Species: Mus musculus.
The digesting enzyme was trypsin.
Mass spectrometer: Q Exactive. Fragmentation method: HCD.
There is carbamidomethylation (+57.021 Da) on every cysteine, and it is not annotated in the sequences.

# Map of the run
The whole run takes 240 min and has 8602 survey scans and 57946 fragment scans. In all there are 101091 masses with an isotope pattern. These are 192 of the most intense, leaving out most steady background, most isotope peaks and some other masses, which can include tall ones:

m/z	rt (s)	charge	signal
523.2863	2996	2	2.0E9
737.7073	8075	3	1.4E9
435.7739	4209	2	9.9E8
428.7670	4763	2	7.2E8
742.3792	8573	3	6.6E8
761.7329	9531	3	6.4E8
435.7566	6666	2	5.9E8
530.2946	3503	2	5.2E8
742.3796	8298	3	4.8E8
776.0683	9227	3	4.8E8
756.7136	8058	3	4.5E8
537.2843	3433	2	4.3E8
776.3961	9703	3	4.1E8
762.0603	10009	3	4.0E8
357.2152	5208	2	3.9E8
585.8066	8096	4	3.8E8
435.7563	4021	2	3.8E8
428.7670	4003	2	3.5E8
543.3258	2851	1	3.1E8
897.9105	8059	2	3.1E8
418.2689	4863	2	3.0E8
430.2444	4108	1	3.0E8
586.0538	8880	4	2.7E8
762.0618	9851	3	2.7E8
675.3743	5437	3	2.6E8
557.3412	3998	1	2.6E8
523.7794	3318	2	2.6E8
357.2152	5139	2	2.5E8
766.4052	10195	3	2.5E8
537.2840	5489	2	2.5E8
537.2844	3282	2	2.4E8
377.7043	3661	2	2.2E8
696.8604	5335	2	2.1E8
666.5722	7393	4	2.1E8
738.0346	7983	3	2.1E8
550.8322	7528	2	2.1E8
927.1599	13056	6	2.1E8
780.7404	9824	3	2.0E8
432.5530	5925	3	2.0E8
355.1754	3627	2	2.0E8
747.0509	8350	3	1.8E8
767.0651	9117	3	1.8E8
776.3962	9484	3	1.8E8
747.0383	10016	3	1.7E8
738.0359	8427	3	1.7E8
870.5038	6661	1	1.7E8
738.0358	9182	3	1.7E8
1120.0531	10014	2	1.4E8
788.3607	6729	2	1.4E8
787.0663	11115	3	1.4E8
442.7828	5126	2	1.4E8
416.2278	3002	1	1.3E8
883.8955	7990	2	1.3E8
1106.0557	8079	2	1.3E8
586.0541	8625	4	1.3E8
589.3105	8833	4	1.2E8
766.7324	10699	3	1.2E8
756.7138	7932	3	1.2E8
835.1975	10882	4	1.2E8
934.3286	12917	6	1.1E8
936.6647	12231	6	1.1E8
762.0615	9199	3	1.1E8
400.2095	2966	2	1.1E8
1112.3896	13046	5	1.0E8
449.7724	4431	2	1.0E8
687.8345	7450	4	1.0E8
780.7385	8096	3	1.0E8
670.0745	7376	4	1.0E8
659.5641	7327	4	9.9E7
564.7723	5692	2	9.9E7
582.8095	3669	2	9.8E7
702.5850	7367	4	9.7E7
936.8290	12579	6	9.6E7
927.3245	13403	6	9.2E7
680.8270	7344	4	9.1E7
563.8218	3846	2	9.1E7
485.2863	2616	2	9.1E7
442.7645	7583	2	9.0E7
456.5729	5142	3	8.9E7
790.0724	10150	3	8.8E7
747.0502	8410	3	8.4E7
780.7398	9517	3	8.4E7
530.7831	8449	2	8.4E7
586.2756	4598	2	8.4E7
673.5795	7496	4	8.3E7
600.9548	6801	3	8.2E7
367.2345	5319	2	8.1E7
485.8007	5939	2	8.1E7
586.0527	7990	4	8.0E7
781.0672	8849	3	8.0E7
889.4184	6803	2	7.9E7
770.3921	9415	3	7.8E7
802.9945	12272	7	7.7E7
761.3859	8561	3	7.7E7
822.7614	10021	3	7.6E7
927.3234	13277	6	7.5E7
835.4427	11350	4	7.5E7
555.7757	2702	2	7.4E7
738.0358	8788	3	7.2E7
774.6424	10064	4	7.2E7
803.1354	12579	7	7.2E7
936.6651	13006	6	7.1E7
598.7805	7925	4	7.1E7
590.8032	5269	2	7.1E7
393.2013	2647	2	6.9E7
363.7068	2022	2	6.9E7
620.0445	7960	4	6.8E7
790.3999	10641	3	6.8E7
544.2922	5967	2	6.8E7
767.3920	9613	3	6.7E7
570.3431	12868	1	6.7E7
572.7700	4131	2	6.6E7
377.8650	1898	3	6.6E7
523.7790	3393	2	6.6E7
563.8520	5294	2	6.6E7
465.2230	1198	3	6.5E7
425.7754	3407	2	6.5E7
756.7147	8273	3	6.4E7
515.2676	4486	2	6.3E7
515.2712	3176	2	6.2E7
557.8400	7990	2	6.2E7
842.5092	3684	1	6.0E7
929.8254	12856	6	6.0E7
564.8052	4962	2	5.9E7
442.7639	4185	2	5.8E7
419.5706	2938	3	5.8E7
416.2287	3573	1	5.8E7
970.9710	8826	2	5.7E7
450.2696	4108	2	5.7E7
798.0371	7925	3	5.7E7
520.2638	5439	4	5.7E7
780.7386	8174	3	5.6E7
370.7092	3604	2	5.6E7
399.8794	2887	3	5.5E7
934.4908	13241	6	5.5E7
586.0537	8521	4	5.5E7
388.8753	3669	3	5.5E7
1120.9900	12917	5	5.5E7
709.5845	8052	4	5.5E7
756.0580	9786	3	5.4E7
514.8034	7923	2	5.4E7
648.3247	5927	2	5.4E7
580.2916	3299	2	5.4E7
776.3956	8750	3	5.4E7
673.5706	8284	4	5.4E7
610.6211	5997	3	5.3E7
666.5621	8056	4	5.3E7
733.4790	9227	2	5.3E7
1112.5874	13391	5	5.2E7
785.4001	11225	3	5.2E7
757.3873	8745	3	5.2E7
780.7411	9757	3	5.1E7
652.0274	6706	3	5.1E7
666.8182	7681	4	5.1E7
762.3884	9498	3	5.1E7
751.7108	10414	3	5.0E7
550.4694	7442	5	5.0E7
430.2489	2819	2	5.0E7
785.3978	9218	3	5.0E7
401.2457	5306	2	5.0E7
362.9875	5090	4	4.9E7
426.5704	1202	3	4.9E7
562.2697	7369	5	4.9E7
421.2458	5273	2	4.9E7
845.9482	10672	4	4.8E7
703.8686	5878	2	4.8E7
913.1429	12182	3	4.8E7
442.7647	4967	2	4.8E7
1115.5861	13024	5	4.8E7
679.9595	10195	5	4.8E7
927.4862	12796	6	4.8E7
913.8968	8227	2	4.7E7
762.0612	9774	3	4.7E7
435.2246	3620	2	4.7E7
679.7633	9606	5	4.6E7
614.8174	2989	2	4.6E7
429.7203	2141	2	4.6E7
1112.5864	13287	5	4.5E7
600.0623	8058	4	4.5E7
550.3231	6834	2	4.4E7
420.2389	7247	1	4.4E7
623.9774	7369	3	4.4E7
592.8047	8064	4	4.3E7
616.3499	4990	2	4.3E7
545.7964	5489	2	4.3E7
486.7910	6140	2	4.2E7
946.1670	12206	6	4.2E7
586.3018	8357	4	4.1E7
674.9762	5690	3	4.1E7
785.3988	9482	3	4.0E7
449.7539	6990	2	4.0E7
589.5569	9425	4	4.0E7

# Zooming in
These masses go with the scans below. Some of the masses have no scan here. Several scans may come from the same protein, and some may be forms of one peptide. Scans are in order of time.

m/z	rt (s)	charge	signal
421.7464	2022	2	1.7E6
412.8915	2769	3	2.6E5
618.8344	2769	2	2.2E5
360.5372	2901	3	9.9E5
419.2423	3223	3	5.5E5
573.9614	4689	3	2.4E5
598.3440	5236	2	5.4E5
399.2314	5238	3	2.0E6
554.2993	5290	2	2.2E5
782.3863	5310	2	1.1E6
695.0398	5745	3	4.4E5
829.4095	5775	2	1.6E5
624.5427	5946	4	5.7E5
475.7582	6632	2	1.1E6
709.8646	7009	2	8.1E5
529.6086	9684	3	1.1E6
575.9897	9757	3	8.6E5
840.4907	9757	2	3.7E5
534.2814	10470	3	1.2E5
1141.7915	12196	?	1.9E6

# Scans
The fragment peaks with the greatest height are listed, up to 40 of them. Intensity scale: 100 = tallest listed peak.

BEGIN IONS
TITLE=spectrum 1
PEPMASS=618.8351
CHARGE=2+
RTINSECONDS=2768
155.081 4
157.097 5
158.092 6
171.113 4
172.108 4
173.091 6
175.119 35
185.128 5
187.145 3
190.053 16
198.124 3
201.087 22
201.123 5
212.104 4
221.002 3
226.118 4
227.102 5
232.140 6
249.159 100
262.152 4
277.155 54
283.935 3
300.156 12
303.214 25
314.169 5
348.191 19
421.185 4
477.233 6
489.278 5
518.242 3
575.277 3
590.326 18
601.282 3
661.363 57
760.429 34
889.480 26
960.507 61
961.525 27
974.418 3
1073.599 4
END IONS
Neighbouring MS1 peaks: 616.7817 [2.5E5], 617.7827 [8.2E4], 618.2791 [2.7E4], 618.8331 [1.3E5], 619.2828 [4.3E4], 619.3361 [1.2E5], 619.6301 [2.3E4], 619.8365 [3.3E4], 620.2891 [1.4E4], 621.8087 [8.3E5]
Identified fragments: y1 +R at 175.119, y2 +K at 303.214, y4 +GE at 489.278, y5 +T at 590.326, y6 +A at 661.363, y7 +V at 760.429, y8 +E at 889.480, y9 +A at 960.507, y10 +L at 1073.599, b2 +YL at 277.155, b3 +A at 348.191, b4 +E at 477.233, y1-NH3 at 158.092, a2 at 249.159, int AT-H2O at 155.081, int VA at 171.113, int AT at 173.091, int LA at 185.128, int AE at 201.087, int AEV at 300.156, int LAE at 314.169
Best match: YLAEVATGEKR
ID confidence: 99%
From: 14-3-3 protein gamma (Ywhag, P61982)

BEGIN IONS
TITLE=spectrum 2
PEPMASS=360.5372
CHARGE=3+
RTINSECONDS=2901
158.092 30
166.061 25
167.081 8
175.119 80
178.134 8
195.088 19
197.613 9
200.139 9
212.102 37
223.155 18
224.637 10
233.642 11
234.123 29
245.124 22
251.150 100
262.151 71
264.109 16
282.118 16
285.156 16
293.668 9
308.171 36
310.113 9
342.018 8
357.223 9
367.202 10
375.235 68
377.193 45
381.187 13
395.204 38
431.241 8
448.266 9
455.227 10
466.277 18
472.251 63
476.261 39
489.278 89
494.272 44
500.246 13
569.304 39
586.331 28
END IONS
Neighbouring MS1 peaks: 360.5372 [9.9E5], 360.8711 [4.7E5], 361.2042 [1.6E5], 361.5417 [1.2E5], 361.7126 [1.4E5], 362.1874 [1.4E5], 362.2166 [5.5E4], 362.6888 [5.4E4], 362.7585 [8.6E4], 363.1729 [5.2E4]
Identified fragments: y1 +R at 175.119, y2 +S at 262.151, y3 +L at 375.235, y4 +N at 489.278, y5 +P at 586.331, y5^2 at 293.668, b2 +LH at 251.150, b3 +G at 308.171, b4 +S at 395.204, b5 +V at 494.272, y1-NH3 at 158.092, y2-NH3 at 245.124, y3-H2O at 357.223, y4-NH3 at 472.251, y5-NH3 at 569.304, y5-NH3^2 at 285.156, b4-H2O at 377.193, b5-H2O at 476.261, a2 at 223.155, a5 at 466.277, int HG at 195.088, int PN at 212.102, int HGS-H2O at 264.109, int HGS at 282.118, int HGSV at 381.187
Best match: LHGSVPNLSR
ID confidence: 99%
From: Oxysterol-binding protein (Osbpl7, A2A716)

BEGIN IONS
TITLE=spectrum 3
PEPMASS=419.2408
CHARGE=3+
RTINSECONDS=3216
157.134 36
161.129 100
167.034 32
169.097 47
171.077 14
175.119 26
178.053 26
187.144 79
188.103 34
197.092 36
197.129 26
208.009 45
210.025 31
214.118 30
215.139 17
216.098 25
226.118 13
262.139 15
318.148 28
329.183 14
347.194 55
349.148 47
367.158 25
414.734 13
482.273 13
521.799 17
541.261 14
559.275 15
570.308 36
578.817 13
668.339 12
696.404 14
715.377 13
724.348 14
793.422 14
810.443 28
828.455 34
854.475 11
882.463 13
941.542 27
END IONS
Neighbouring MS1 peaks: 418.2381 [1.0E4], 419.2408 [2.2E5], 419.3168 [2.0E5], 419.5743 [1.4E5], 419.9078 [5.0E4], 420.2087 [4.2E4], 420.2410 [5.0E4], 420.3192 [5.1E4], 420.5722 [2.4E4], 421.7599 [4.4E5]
Identified fragments: y1 +K[Methyl] at 161.129, y3 +GE at 347.194, y5 +PD at 559.275, y6 +R at 715.377, y7 +I at 828.455, y7^2 at 414.734, y8 +L at 941.542, y9^2 +T at 521.799, y10^2 +N at 578.817, b2 +VN at 214.118, y3-H2O at 329.183, y5-H2O at 541.261, y7-H2O at 810.443, y10-NH3^2 at 570.308, b2-NH3 at 197.092, int TL-CO at 187.144, int NT-CO at 188.103, int TL-H2O at 197.129, int TL at 215.139, int NT at 216.098, int IRPD at 482.273
Best match: VNTLIRPDGEK[Methyl]
ID confidence: 45%
Not ruled out: VNTLIRPDGE[Methyl]K, probability 40%
These differ only in where the modification sits.
From: Large ribosomal subunit protein uL23 (Rpl23a, P62751)

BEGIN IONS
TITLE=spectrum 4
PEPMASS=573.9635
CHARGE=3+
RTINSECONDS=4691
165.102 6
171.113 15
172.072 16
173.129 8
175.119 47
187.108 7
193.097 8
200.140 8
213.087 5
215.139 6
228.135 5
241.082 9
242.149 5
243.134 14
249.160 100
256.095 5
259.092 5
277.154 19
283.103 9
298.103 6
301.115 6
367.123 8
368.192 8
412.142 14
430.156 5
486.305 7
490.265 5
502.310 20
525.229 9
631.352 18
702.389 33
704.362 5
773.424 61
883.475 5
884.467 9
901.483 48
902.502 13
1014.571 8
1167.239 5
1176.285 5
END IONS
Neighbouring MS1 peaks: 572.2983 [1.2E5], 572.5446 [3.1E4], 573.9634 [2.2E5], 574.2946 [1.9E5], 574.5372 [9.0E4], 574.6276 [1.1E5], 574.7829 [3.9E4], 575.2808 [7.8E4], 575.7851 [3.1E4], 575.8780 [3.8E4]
Identified fragments: y1 +R at 175.119, y4 +AQK at 502.310, y5 +E at 631.352, y6 +A at 702.389, y7 +A at 773.424, y8 +Q at 901.483, y9 +I at 1014.571, b2 +YL at 277.154, y8-H2O at 883.475, a2 at 249.160, int GN at 172.072, int NI-CO at 200.140, int LE-CO at 215.139, int NI at 228.135, int EE-H2O at 241.082, int IQ at 242.149, int LE at 243.134, int EE at 259.092, int EGN-H2O at 283.103, int EGN at 301.115, int EEGN at 430.156
Best match: YLEEGNIQAAEAQKR
ID confidence: 99%
From: Oxysterol-binding protein (Osbpl7, A2A716)

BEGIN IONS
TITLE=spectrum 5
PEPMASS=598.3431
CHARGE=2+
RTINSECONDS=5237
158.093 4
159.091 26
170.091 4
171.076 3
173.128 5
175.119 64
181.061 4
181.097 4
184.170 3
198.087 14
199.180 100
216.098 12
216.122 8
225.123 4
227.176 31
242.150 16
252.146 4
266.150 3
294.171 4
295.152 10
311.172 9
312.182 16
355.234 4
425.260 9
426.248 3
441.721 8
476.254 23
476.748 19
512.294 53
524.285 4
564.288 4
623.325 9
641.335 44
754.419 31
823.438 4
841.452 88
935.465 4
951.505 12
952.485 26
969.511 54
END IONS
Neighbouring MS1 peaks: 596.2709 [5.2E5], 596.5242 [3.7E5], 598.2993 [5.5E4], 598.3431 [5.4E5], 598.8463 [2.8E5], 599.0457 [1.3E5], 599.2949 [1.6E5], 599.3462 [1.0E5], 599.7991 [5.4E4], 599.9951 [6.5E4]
Identified fragments: y1 +R at 175.119, y3 +LH at 425.260, y4 +S at 512.294, y5 +E at 641.335, y6 +L at 754.419, y7 +S at 841.452, y8 +Q at 969.511, b2 +LL at 227.176, b3 +Q at 355.234, y1-NH3 at 158.093, y2-NH3 at 295.152, y5-H2O at 623.325, y7-H2O at 823.438, y8-H2O at 951.505, y8-NH3 at 952.485, y8-H2O^2 at 476.254, y8-NH3^2 at 476.748, a2 at 199.180, int QS-H2O at 198.087, int QS at 216.098, int LQ at 242.150
Best match: LLQSLESLHR
ID confidence: 99%
From: Oxysterol-binding protein (Osbpl7, A2A716)

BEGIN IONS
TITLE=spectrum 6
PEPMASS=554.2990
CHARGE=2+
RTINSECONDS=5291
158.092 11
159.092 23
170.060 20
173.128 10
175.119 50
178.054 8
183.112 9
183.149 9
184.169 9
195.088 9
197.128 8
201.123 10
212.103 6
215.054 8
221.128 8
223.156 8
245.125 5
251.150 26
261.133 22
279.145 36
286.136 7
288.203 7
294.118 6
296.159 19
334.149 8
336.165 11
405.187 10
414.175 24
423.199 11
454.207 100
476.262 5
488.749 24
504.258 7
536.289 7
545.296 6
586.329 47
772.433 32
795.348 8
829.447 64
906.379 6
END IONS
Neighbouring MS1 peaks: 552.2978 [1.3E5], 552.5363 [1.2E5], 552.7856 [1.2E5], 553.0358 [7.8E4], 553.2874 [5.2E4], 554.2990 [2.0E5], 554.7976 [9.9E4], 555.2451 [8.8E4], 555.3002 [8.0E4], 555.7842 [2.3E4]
Relative to scan 2, this peptide measures about 27.99 Da heavier. The peaks in common include that scan's y1 and y5. Moved by the same mass: scan 2's b2 to 279.145, b3 to 336.165, b4 to 423.199.
Identified fragments: y1 +R at 175.119, y5 at 586.329, y7 +SV at 772.433, y8 +G at 829.447, b2 +[Formyl]-LH at 279.145, b3 +G at 336.165, b4 +S at 423.199, y1-NH3 at 158.092, y2-NH3 at 245.125, b2-H2O at 261.133, b4-H2O at 405.187, b5-H2O at 504.258, a2 at 251.150, precursor-H2O^2 at 545.296, int LS-CO at 173.128, int LS-H2O at 183.112, int HG at 195.088, int VP at 197.128, int LS at 201.123, int PN at 212.103
Best match: [Formyl]-LHGSVPNLSR
ID confidence: 85%
Not ruled out: another sequence or form, probability 15%
From: Oxysterol-binding protein (Osbpl7, A2A716)

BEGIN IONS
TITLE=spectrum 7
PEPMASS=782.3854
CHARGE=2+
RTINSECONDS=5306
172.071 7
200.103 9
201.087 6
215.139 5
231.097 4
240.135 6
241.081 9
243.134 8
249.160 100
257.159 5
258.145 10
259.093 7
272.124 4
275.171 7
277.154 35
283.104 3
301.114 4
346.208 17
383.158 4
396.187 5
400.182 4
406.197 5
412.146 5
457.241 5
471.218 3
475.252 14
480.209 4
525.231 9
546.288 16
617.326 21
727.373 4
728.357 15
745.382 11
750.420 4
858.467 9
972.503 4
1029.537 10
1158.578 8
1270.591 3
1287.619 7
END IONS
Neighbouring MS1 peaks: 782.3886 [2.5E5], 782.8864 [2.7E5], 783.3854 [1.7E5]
Relative to scan 4, this peptide measures about 156.11 Da lighter. The peaks in common include that scan's b2. Moved by the same mass: that scan's y6 to 546.288 (y5 here), y7 to 617.326 (y6 here), y8 to 745.382 (y7 here), y9 to 858.467 (y8 here).
Identified fragments: y2 +QK at 275.171, y3 +A at 346.208, y4 +E at 475.252, y5 +A at 546.288, y6 +A at 617.326, y7 +Q at 745.382, y8 +I at 858.467, y9 +N at 972.503, y10 +G at 1029.537, y11 +E at 1158.578, y12 +E at 1287.619, b2 +YL at 277.154, b3 +E at 406.197, y2-H2O at 257.159, y2-NH3 at 258.145, y4-H2O at 457.241, y7-H2O at 727.373, y7-NH3 at 728.357, y12-NH3 at 1270.591, a2 at 249.160, int GN at 172.071, int QA at 200.103, int AE at 201.087, int LE-CO at 215.139, int EE-CO at 231.097, int EE-H2O at 241.081, int LE at 243.134, int EE at 259.093, int AAE at 272.124, int EGN-H2O at 283.104, int EGN at 301.114, int QAAE at 400.182
Best match: YLEEGNIQAAEAQK
ID confidence: 99%
From: Oxysterol-binding protein (Osbpl7, A2A716)

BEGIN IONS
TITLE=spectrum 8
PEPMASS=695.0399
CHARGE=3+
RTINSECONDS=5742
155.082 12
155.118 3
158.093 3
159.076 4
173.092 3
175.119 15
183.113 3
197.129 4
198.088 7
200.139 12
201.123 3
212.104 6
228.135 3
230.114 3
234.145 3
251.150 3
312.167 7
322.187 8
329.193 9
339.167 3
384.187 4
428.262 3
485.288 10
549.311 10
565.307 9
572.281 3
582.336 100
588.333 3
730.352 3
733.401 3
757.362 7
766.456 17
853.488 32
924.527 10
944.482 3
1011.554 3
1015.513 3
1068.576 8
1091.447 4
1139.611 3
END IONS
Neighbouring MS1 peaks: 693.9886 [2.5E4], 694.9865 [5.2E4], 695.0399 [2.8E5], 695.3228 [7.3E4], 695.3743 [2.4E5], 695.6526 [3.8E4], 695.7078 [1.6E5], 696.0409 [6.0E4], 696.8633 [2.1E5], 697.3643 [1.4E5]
Identified fragments: y1 +R at 175.119, y3 +GP at 329.193, y4 +V at 428.262, y5 +G at 485.288, y6 +P at 582.336, y8 +AL at 766.456, y9 +S at 853.488, y10 +A at 924.527, y11 +S at 1011.554, y12 +G at 1068.576, y13 +A at 1139.611, b2 +KA at 200.139, b5^2 +PGT at 228.135, b7 +QM[Oxidation] at 730.352, b9 +LT at 944.482, b10 +A at 1015.513, y1-NH3 at 158.093, y3-NH3 at 312.167, b2-NH3 at 183.113, b6-H2O at 565.307, int PG at 155.082, int GT at 159.076, int TA at 173.092, int TQ-H2O at 212.104, int TQ at 230.114, int PGTQ at 384.187
Best match: KAPGTQM[Oxidation]LTAGSASALPGVGPR
ID confidence: 98%
From: Oxysterol-binding protein (Osbpl7, A2A716)

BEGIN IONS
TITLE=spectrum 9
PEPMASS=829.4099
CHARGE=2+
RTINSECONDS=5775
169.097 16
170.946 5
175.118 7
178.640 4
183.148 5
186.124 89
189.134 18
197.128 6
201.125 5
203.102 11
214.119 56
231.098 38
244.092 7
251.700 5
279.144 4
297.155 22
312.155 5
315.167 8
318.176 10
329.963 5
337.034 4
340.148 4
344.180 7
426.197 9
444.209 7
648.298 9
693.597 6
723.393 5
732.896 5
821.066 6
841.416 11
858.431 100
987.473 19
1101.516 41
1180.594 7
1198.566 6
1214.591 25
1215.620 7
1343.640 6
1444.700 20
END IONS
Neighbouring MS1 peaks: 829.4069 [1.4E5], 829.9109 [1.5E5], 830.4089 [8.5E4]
Identified fragments: y1 +R[Methyl] at 189.134, y2 +E at 318.176, y5 +SNE at 648.298, y7 +PL at 858.431, y8 +E at 987.473, y9 +N at 1101.516, y10 +L at 1214.591, y11 +E at 1343.640, y12 +T at 1444.700, b2 +NV at 214.119, b3 +T at 315.167, b4 +E at 444.209, y7-NH3 at 841.416, b3-H2O at 297.155, b4-H2O at 426.197, a2 at 186.124, int VT at 201.125, int TE-CO at 203.102, int TE at 231.098, int NE at 244.092, int TEL at 344.180
Best match: NVTELNEPLSNEER[Methyl]
ID confidence: 60%
Not ruled out: NVTELNEPLSNEE[Methyl]R, probability 25%
These differ only in where the modification sits.
From: 14-3-3 protein gamma (Ywhag, P61982)

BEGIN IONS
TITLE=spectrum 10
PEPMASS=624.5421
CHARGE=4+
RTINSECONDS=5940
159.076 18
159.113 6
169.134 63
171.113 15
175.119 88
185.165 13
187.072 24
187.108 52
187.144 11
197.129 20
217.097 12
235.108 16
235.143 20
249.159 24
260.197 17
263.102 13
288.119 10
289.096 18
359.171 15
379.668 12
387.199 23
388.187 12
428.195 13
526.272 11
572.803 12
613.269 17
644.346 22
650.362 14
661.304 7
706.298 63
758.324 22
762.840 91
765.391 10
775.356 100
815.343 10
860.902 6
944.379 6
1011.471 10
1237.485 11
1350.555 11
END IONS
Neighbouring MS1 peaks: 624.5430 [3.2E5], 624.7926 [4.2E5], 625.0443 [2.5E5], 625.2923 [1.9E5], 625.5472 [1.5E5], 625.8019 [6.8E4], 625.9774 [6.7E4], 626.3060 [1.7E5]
Identified fragments: y1 +R at 175.119, y3 +PD at 387.199, y9^2 at 613.269, y11^2 +GE at 706.298, y12^2 +L at 762.840, y14^2 +PV at 860.902, b3 +AGC at 289.096, b7 at 775.356, y4-NH3 at 526.272, y6-NH3 at 815.343, b7-NH3 at 758.324, b7-NH3^2 at 379.668, b8-NH3^2 at 428.195, int GE-CO at 159.076, int PV-CO at 169.134, int LG at 171.113, int GE at 187.072, int PV at 197.129, int GET at 288.119, int PFN at 359.171
Best match: AGCKPFNPVLGETYECERPDR
ID confidence: 90%
From: Oxysterol-binding protein (Osbpl7, A2A716)

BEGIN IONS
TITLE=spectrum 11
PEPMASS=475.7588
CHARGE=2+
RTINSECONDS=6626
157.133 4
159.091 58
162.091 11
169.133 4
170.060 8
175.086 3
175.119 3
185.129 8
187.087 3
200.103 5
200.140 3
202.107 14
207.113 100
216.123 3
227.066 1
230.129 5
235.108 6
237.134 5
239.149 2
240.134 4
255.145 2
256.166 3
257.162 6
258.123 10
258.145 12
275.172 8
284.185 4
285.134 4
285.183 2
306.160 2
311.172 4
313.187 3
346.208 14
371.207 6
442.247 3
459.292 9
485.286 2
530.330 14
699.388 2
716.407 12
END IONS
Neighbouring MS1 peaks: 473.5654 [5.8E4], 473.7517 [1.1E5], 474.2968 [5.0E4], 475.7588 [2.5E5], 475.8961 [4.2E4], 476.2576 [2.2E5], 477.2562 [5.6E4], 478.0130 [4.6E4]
Identified fragments: y2 +QK at 275.172, y3 +A at 346.208, y4 +L at 459.292, y5 +A at 530.330, y6 +W at 716.407, b2 +SF at 235.108, y2-H2O at 257.162, y2-NH3 at 258.145, y6-NH3 at 699.388, a2 at 207.113, int AL-CO at 157.133, int AL at 185.129, int AQ at 200.103, int WA-CO at 230.129, int ALA at 256.166, int WA at 258.123, int LAQ at 313.187, int WAL at 371.207, int WALA at 442.247, imm(W) at 159.091
Best match: SFWALAQK
ID confidence: 99%
From: Oxysterol-binding protein (Osbpl7, A2A716)

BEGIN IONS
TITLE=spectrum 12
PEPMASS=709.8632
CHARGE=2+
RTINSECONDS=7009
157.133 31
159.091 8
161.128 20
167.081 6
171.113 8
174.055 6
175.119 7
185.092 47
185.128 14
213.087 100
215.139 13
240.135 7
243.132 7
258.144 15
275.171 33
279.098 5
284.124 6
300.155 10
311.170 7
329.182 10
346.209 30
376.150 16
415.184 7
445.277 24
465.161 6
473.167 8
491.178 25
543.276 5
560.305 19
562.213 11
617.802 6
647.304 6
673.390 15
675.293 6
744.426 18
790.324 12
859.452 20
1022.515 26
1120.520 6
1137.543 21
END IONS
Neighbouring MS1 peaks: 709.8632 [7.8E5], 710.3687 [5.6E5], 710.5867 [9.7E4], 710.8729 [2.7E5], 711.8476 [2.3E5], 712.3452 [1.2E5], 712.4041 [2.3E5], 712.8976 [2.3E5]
Identified fragments: none made
Best match: no reliable match

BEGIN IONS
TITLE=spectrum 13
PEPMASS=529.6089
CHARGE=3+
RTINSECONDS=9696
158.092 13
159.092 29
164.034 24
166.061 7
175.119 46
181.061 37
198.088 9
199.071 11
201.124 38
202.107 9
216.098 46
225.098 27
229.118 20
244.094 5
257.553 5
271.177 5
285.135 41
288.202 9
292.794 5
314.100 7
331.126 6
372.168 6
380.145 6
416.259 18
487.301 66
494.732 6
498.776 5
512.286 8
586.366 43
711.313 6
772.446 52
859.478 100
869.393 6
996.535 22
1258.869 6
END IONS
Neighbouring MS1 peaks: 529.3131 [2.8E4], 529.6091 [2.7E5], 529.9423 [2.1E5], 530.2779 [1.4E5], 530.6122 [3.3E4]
Identified fragments: y1 +R at 175.119, y2 +L at 288.202, y3 +Q at 416.259, y4 +A at 487.301, y5 +V at 586.366, y6 +W at 772.446, y7 +S at 859.478, y8 +H at 996.535, y8^2 at 498.776, b2 +SQ at 216.098, b3 +D at 331.126, y1-NH3 at 158.092, y2-NH3 at 271.177, b2-H2O at 198.088, b2-NH3 at 199.071, b3-NH3 at 314.100, b6-NH3 at 711.313, int DL-CO at 201.124, int HS at 225.098, int DL at 229.118, int QD at 244.094, int FH at 285.135, int FHS at 372.168, imm(W) at 159.092
Best match: SQDLFHSWVAQLR
ID confidence: 99%
From: Oxysterol-binding protein (Osbpl7, A2A716)

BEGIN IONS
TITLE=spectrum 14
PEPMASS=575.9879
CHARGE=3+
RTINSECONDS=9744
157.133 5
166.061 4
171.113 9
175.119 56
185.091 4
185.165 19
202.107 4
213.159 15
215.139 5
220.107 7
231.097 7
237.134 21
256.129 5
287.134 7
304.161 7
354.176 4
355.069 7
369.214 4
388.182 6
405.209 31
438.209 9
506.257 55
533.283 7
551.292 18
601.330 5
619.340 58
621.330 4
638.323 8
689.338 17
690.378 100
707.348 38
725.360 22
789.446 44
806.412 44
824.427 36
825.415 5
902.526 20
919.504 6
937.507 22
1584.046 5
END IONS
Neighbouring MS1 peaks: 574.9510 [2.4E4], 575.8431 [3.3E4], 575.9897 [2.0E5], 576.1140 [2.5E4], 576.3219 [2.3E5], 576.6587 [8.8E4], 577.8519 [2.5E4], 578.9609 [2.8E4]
Identified fragments: y1 +R at 175.119, y2 +E at 304.161, y3 +T at 405.209, y4 +T at 506.257, y5 +L at 619.340, y6 +A at 690.378, y7 +V at 789.446, y8 +L at 902.526, b2 +VH at 237.134, b4 +NS at 438.209, b5 +L at 551.292, b6 +S at 638.323, b7 +S at 725.360, b8 +V at 824.427, b9 +L at 937.507, y2-NH3 at 287.134, y3-NH3 at 388.182, y5-H2O at 601.330, b5-H2O at 533.283, b7-H2O at 707.348, b7-H2O^2 at 354.176, b8-H2O at 806.412, b9-H2O at 919.504, int VA at 171.113, int VL-CO at 185.165, int VL at 213.159, int LT at 215.139, int TE at 231.097
Best match: VHNSLSSVLVALTTER
ID confidence: 99%
From: Oxysterol-binding protein (Osbpl7, A2A716)

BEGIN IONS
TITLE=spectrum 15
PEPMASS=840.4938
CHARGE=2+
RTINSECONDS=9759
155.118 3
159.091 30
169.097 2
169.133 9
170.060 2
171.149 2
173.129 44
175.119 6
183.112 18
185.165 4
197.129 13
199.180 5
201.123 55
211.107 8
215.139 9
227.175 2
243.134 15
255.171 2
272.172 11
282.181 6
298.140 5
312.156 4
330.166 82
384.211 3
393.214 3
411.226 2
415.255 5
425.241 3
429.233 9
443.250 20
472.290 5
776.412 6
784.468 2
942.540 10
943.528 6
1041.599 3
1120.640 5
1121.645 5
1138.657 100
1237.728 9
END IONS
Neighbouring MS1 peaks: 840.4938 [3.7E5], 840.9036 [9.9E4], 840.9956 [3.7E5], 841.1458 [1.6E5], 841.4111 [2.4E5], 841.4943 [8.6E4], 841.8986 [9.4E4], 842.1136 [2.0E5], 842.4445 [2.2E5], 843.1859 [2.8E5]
Identified fragments: y1 +R at 175.119, y2 +P at 272.172, y4 +SL at 472.290, y7 +VNV at 784.468, y9 +GT at 942.540, y10 +V at 1041.599, y11 +P at 1138.657, y12 +V at 1237.728, b2 +SL at 201.123, b3 +E at 330.166, b4 +I at 443.250, y11-H2O at 1120.640, b2-H2O at 183.112, b3-H2O at 312.156, b4-H2O at 425.241, a2 at 173.129, a4 at 415.255, int VP-CO at 169.133, int VP at 197.129, int LE-CO at 215.139, int LE at 243.134, y11-H2O isotope at 1121.645
Best match: SLEIVPVGTVNVSLPR
ID confidence: 99%
From: Oxysterol-binding protein (Osbpl7, A2A716)

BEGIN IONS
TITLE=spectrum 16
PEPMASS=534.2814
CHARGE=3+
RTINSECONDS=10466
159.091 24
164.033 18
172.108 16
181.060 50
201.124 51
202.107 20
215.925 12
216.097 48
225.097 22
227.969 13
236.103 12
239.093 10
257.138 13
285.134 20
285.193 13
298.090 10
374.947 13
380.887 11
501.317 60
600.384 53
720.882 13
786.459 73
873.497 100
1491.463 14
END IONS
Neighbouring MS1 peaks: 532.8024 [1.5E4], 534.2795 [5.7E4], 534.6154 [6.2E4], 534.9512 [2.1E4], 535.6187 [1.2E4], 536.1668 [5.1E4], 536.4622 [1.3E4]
Identified fragments: y4 at 501.317, y5 +V at 600.384, y6 +W at 786.459, y7 +S at 873.497, b2 +SQ at 216.097, y1-NH3 at 172.108, y2-NH3 at 285.193, int HS at 225.097, int FH-CO at 257.138, int FH at 285.134, imm(W) at 159.091
Best match: SQDLFHSWVAQLR[Methyl]
ID confidence: 40%
Not ruled out: another sequence or form, probability 60%
From: Oxysterol-binding protein (Osbpl7, A2A716), if the peptide is right

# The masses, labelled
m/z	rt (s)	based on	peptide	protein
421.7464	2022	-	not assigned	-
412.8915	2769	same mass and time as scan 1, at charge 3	YLAEVATGEKR	Ywhag
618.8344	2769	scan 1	YLAEVATGEKR	Ywhag
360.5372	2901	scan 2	LHGSVPNLSR	Osbpl7
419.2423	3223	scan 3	VNTLIRPDGEK[Methyl] (site uncertain)	Rpl23a
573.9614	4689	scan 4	YLEEGNIQAAEAQKR	Osbpl7
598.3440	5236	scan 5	LLQSLESLHR	Osbpl7
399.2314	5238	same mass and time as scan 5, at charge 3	LLQSLESLHR	Osbpl7
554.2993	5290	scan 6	[Formyl]-LHGSVPNLSR	Osbpl7
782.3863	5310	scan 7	YLEEGNIQAAEAQK	Osbpl7
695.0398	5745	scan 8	KAPGTQM[Oxidation]LTAGSASALPGVGPR	Osbpl7
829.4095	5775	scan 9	NVTELNEPLSNEER[Methyl] (site uncertain)	Ywhag
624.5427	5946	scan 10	AGCKPFNPVLGETYECERPDR	Osbpl7
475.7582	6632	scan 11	SFWALAQK	Osbpl7
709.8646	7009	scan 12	not assigned	-
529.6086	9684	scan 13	SQDLFHSWVAQLR	Osbpl7
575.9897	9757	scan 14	VHNSLSSVLVALTTER	Osbpl7
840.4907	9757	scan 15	SLEIVPVGTVNVSLPR	Osbpl7
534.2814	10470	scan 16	SQDLFHSWVAQLR[Methyl] (only a guess)	Osbpl7, if the peptide is right
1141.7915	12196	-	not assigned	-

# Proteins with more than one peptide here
- Scans 1 and 9: 2 peptides of 14-3-3 protein gamma (Ywhag, P61982). These scans cover residues 29-42 and 133-143 of its 247 residues.
- Scans 2, 4, 5, 6, 7, 8, 10, 11, 13, 14 and 15: 10 peptides of Oxysterol-binding protein (Osbpl7, A2A716). These scans cover residues 126-138, 155-176, 209-218, 264-273, 297-320, 546-566, 607-622 and 762-776 of its 837 residues. Scan 16 may belong here too.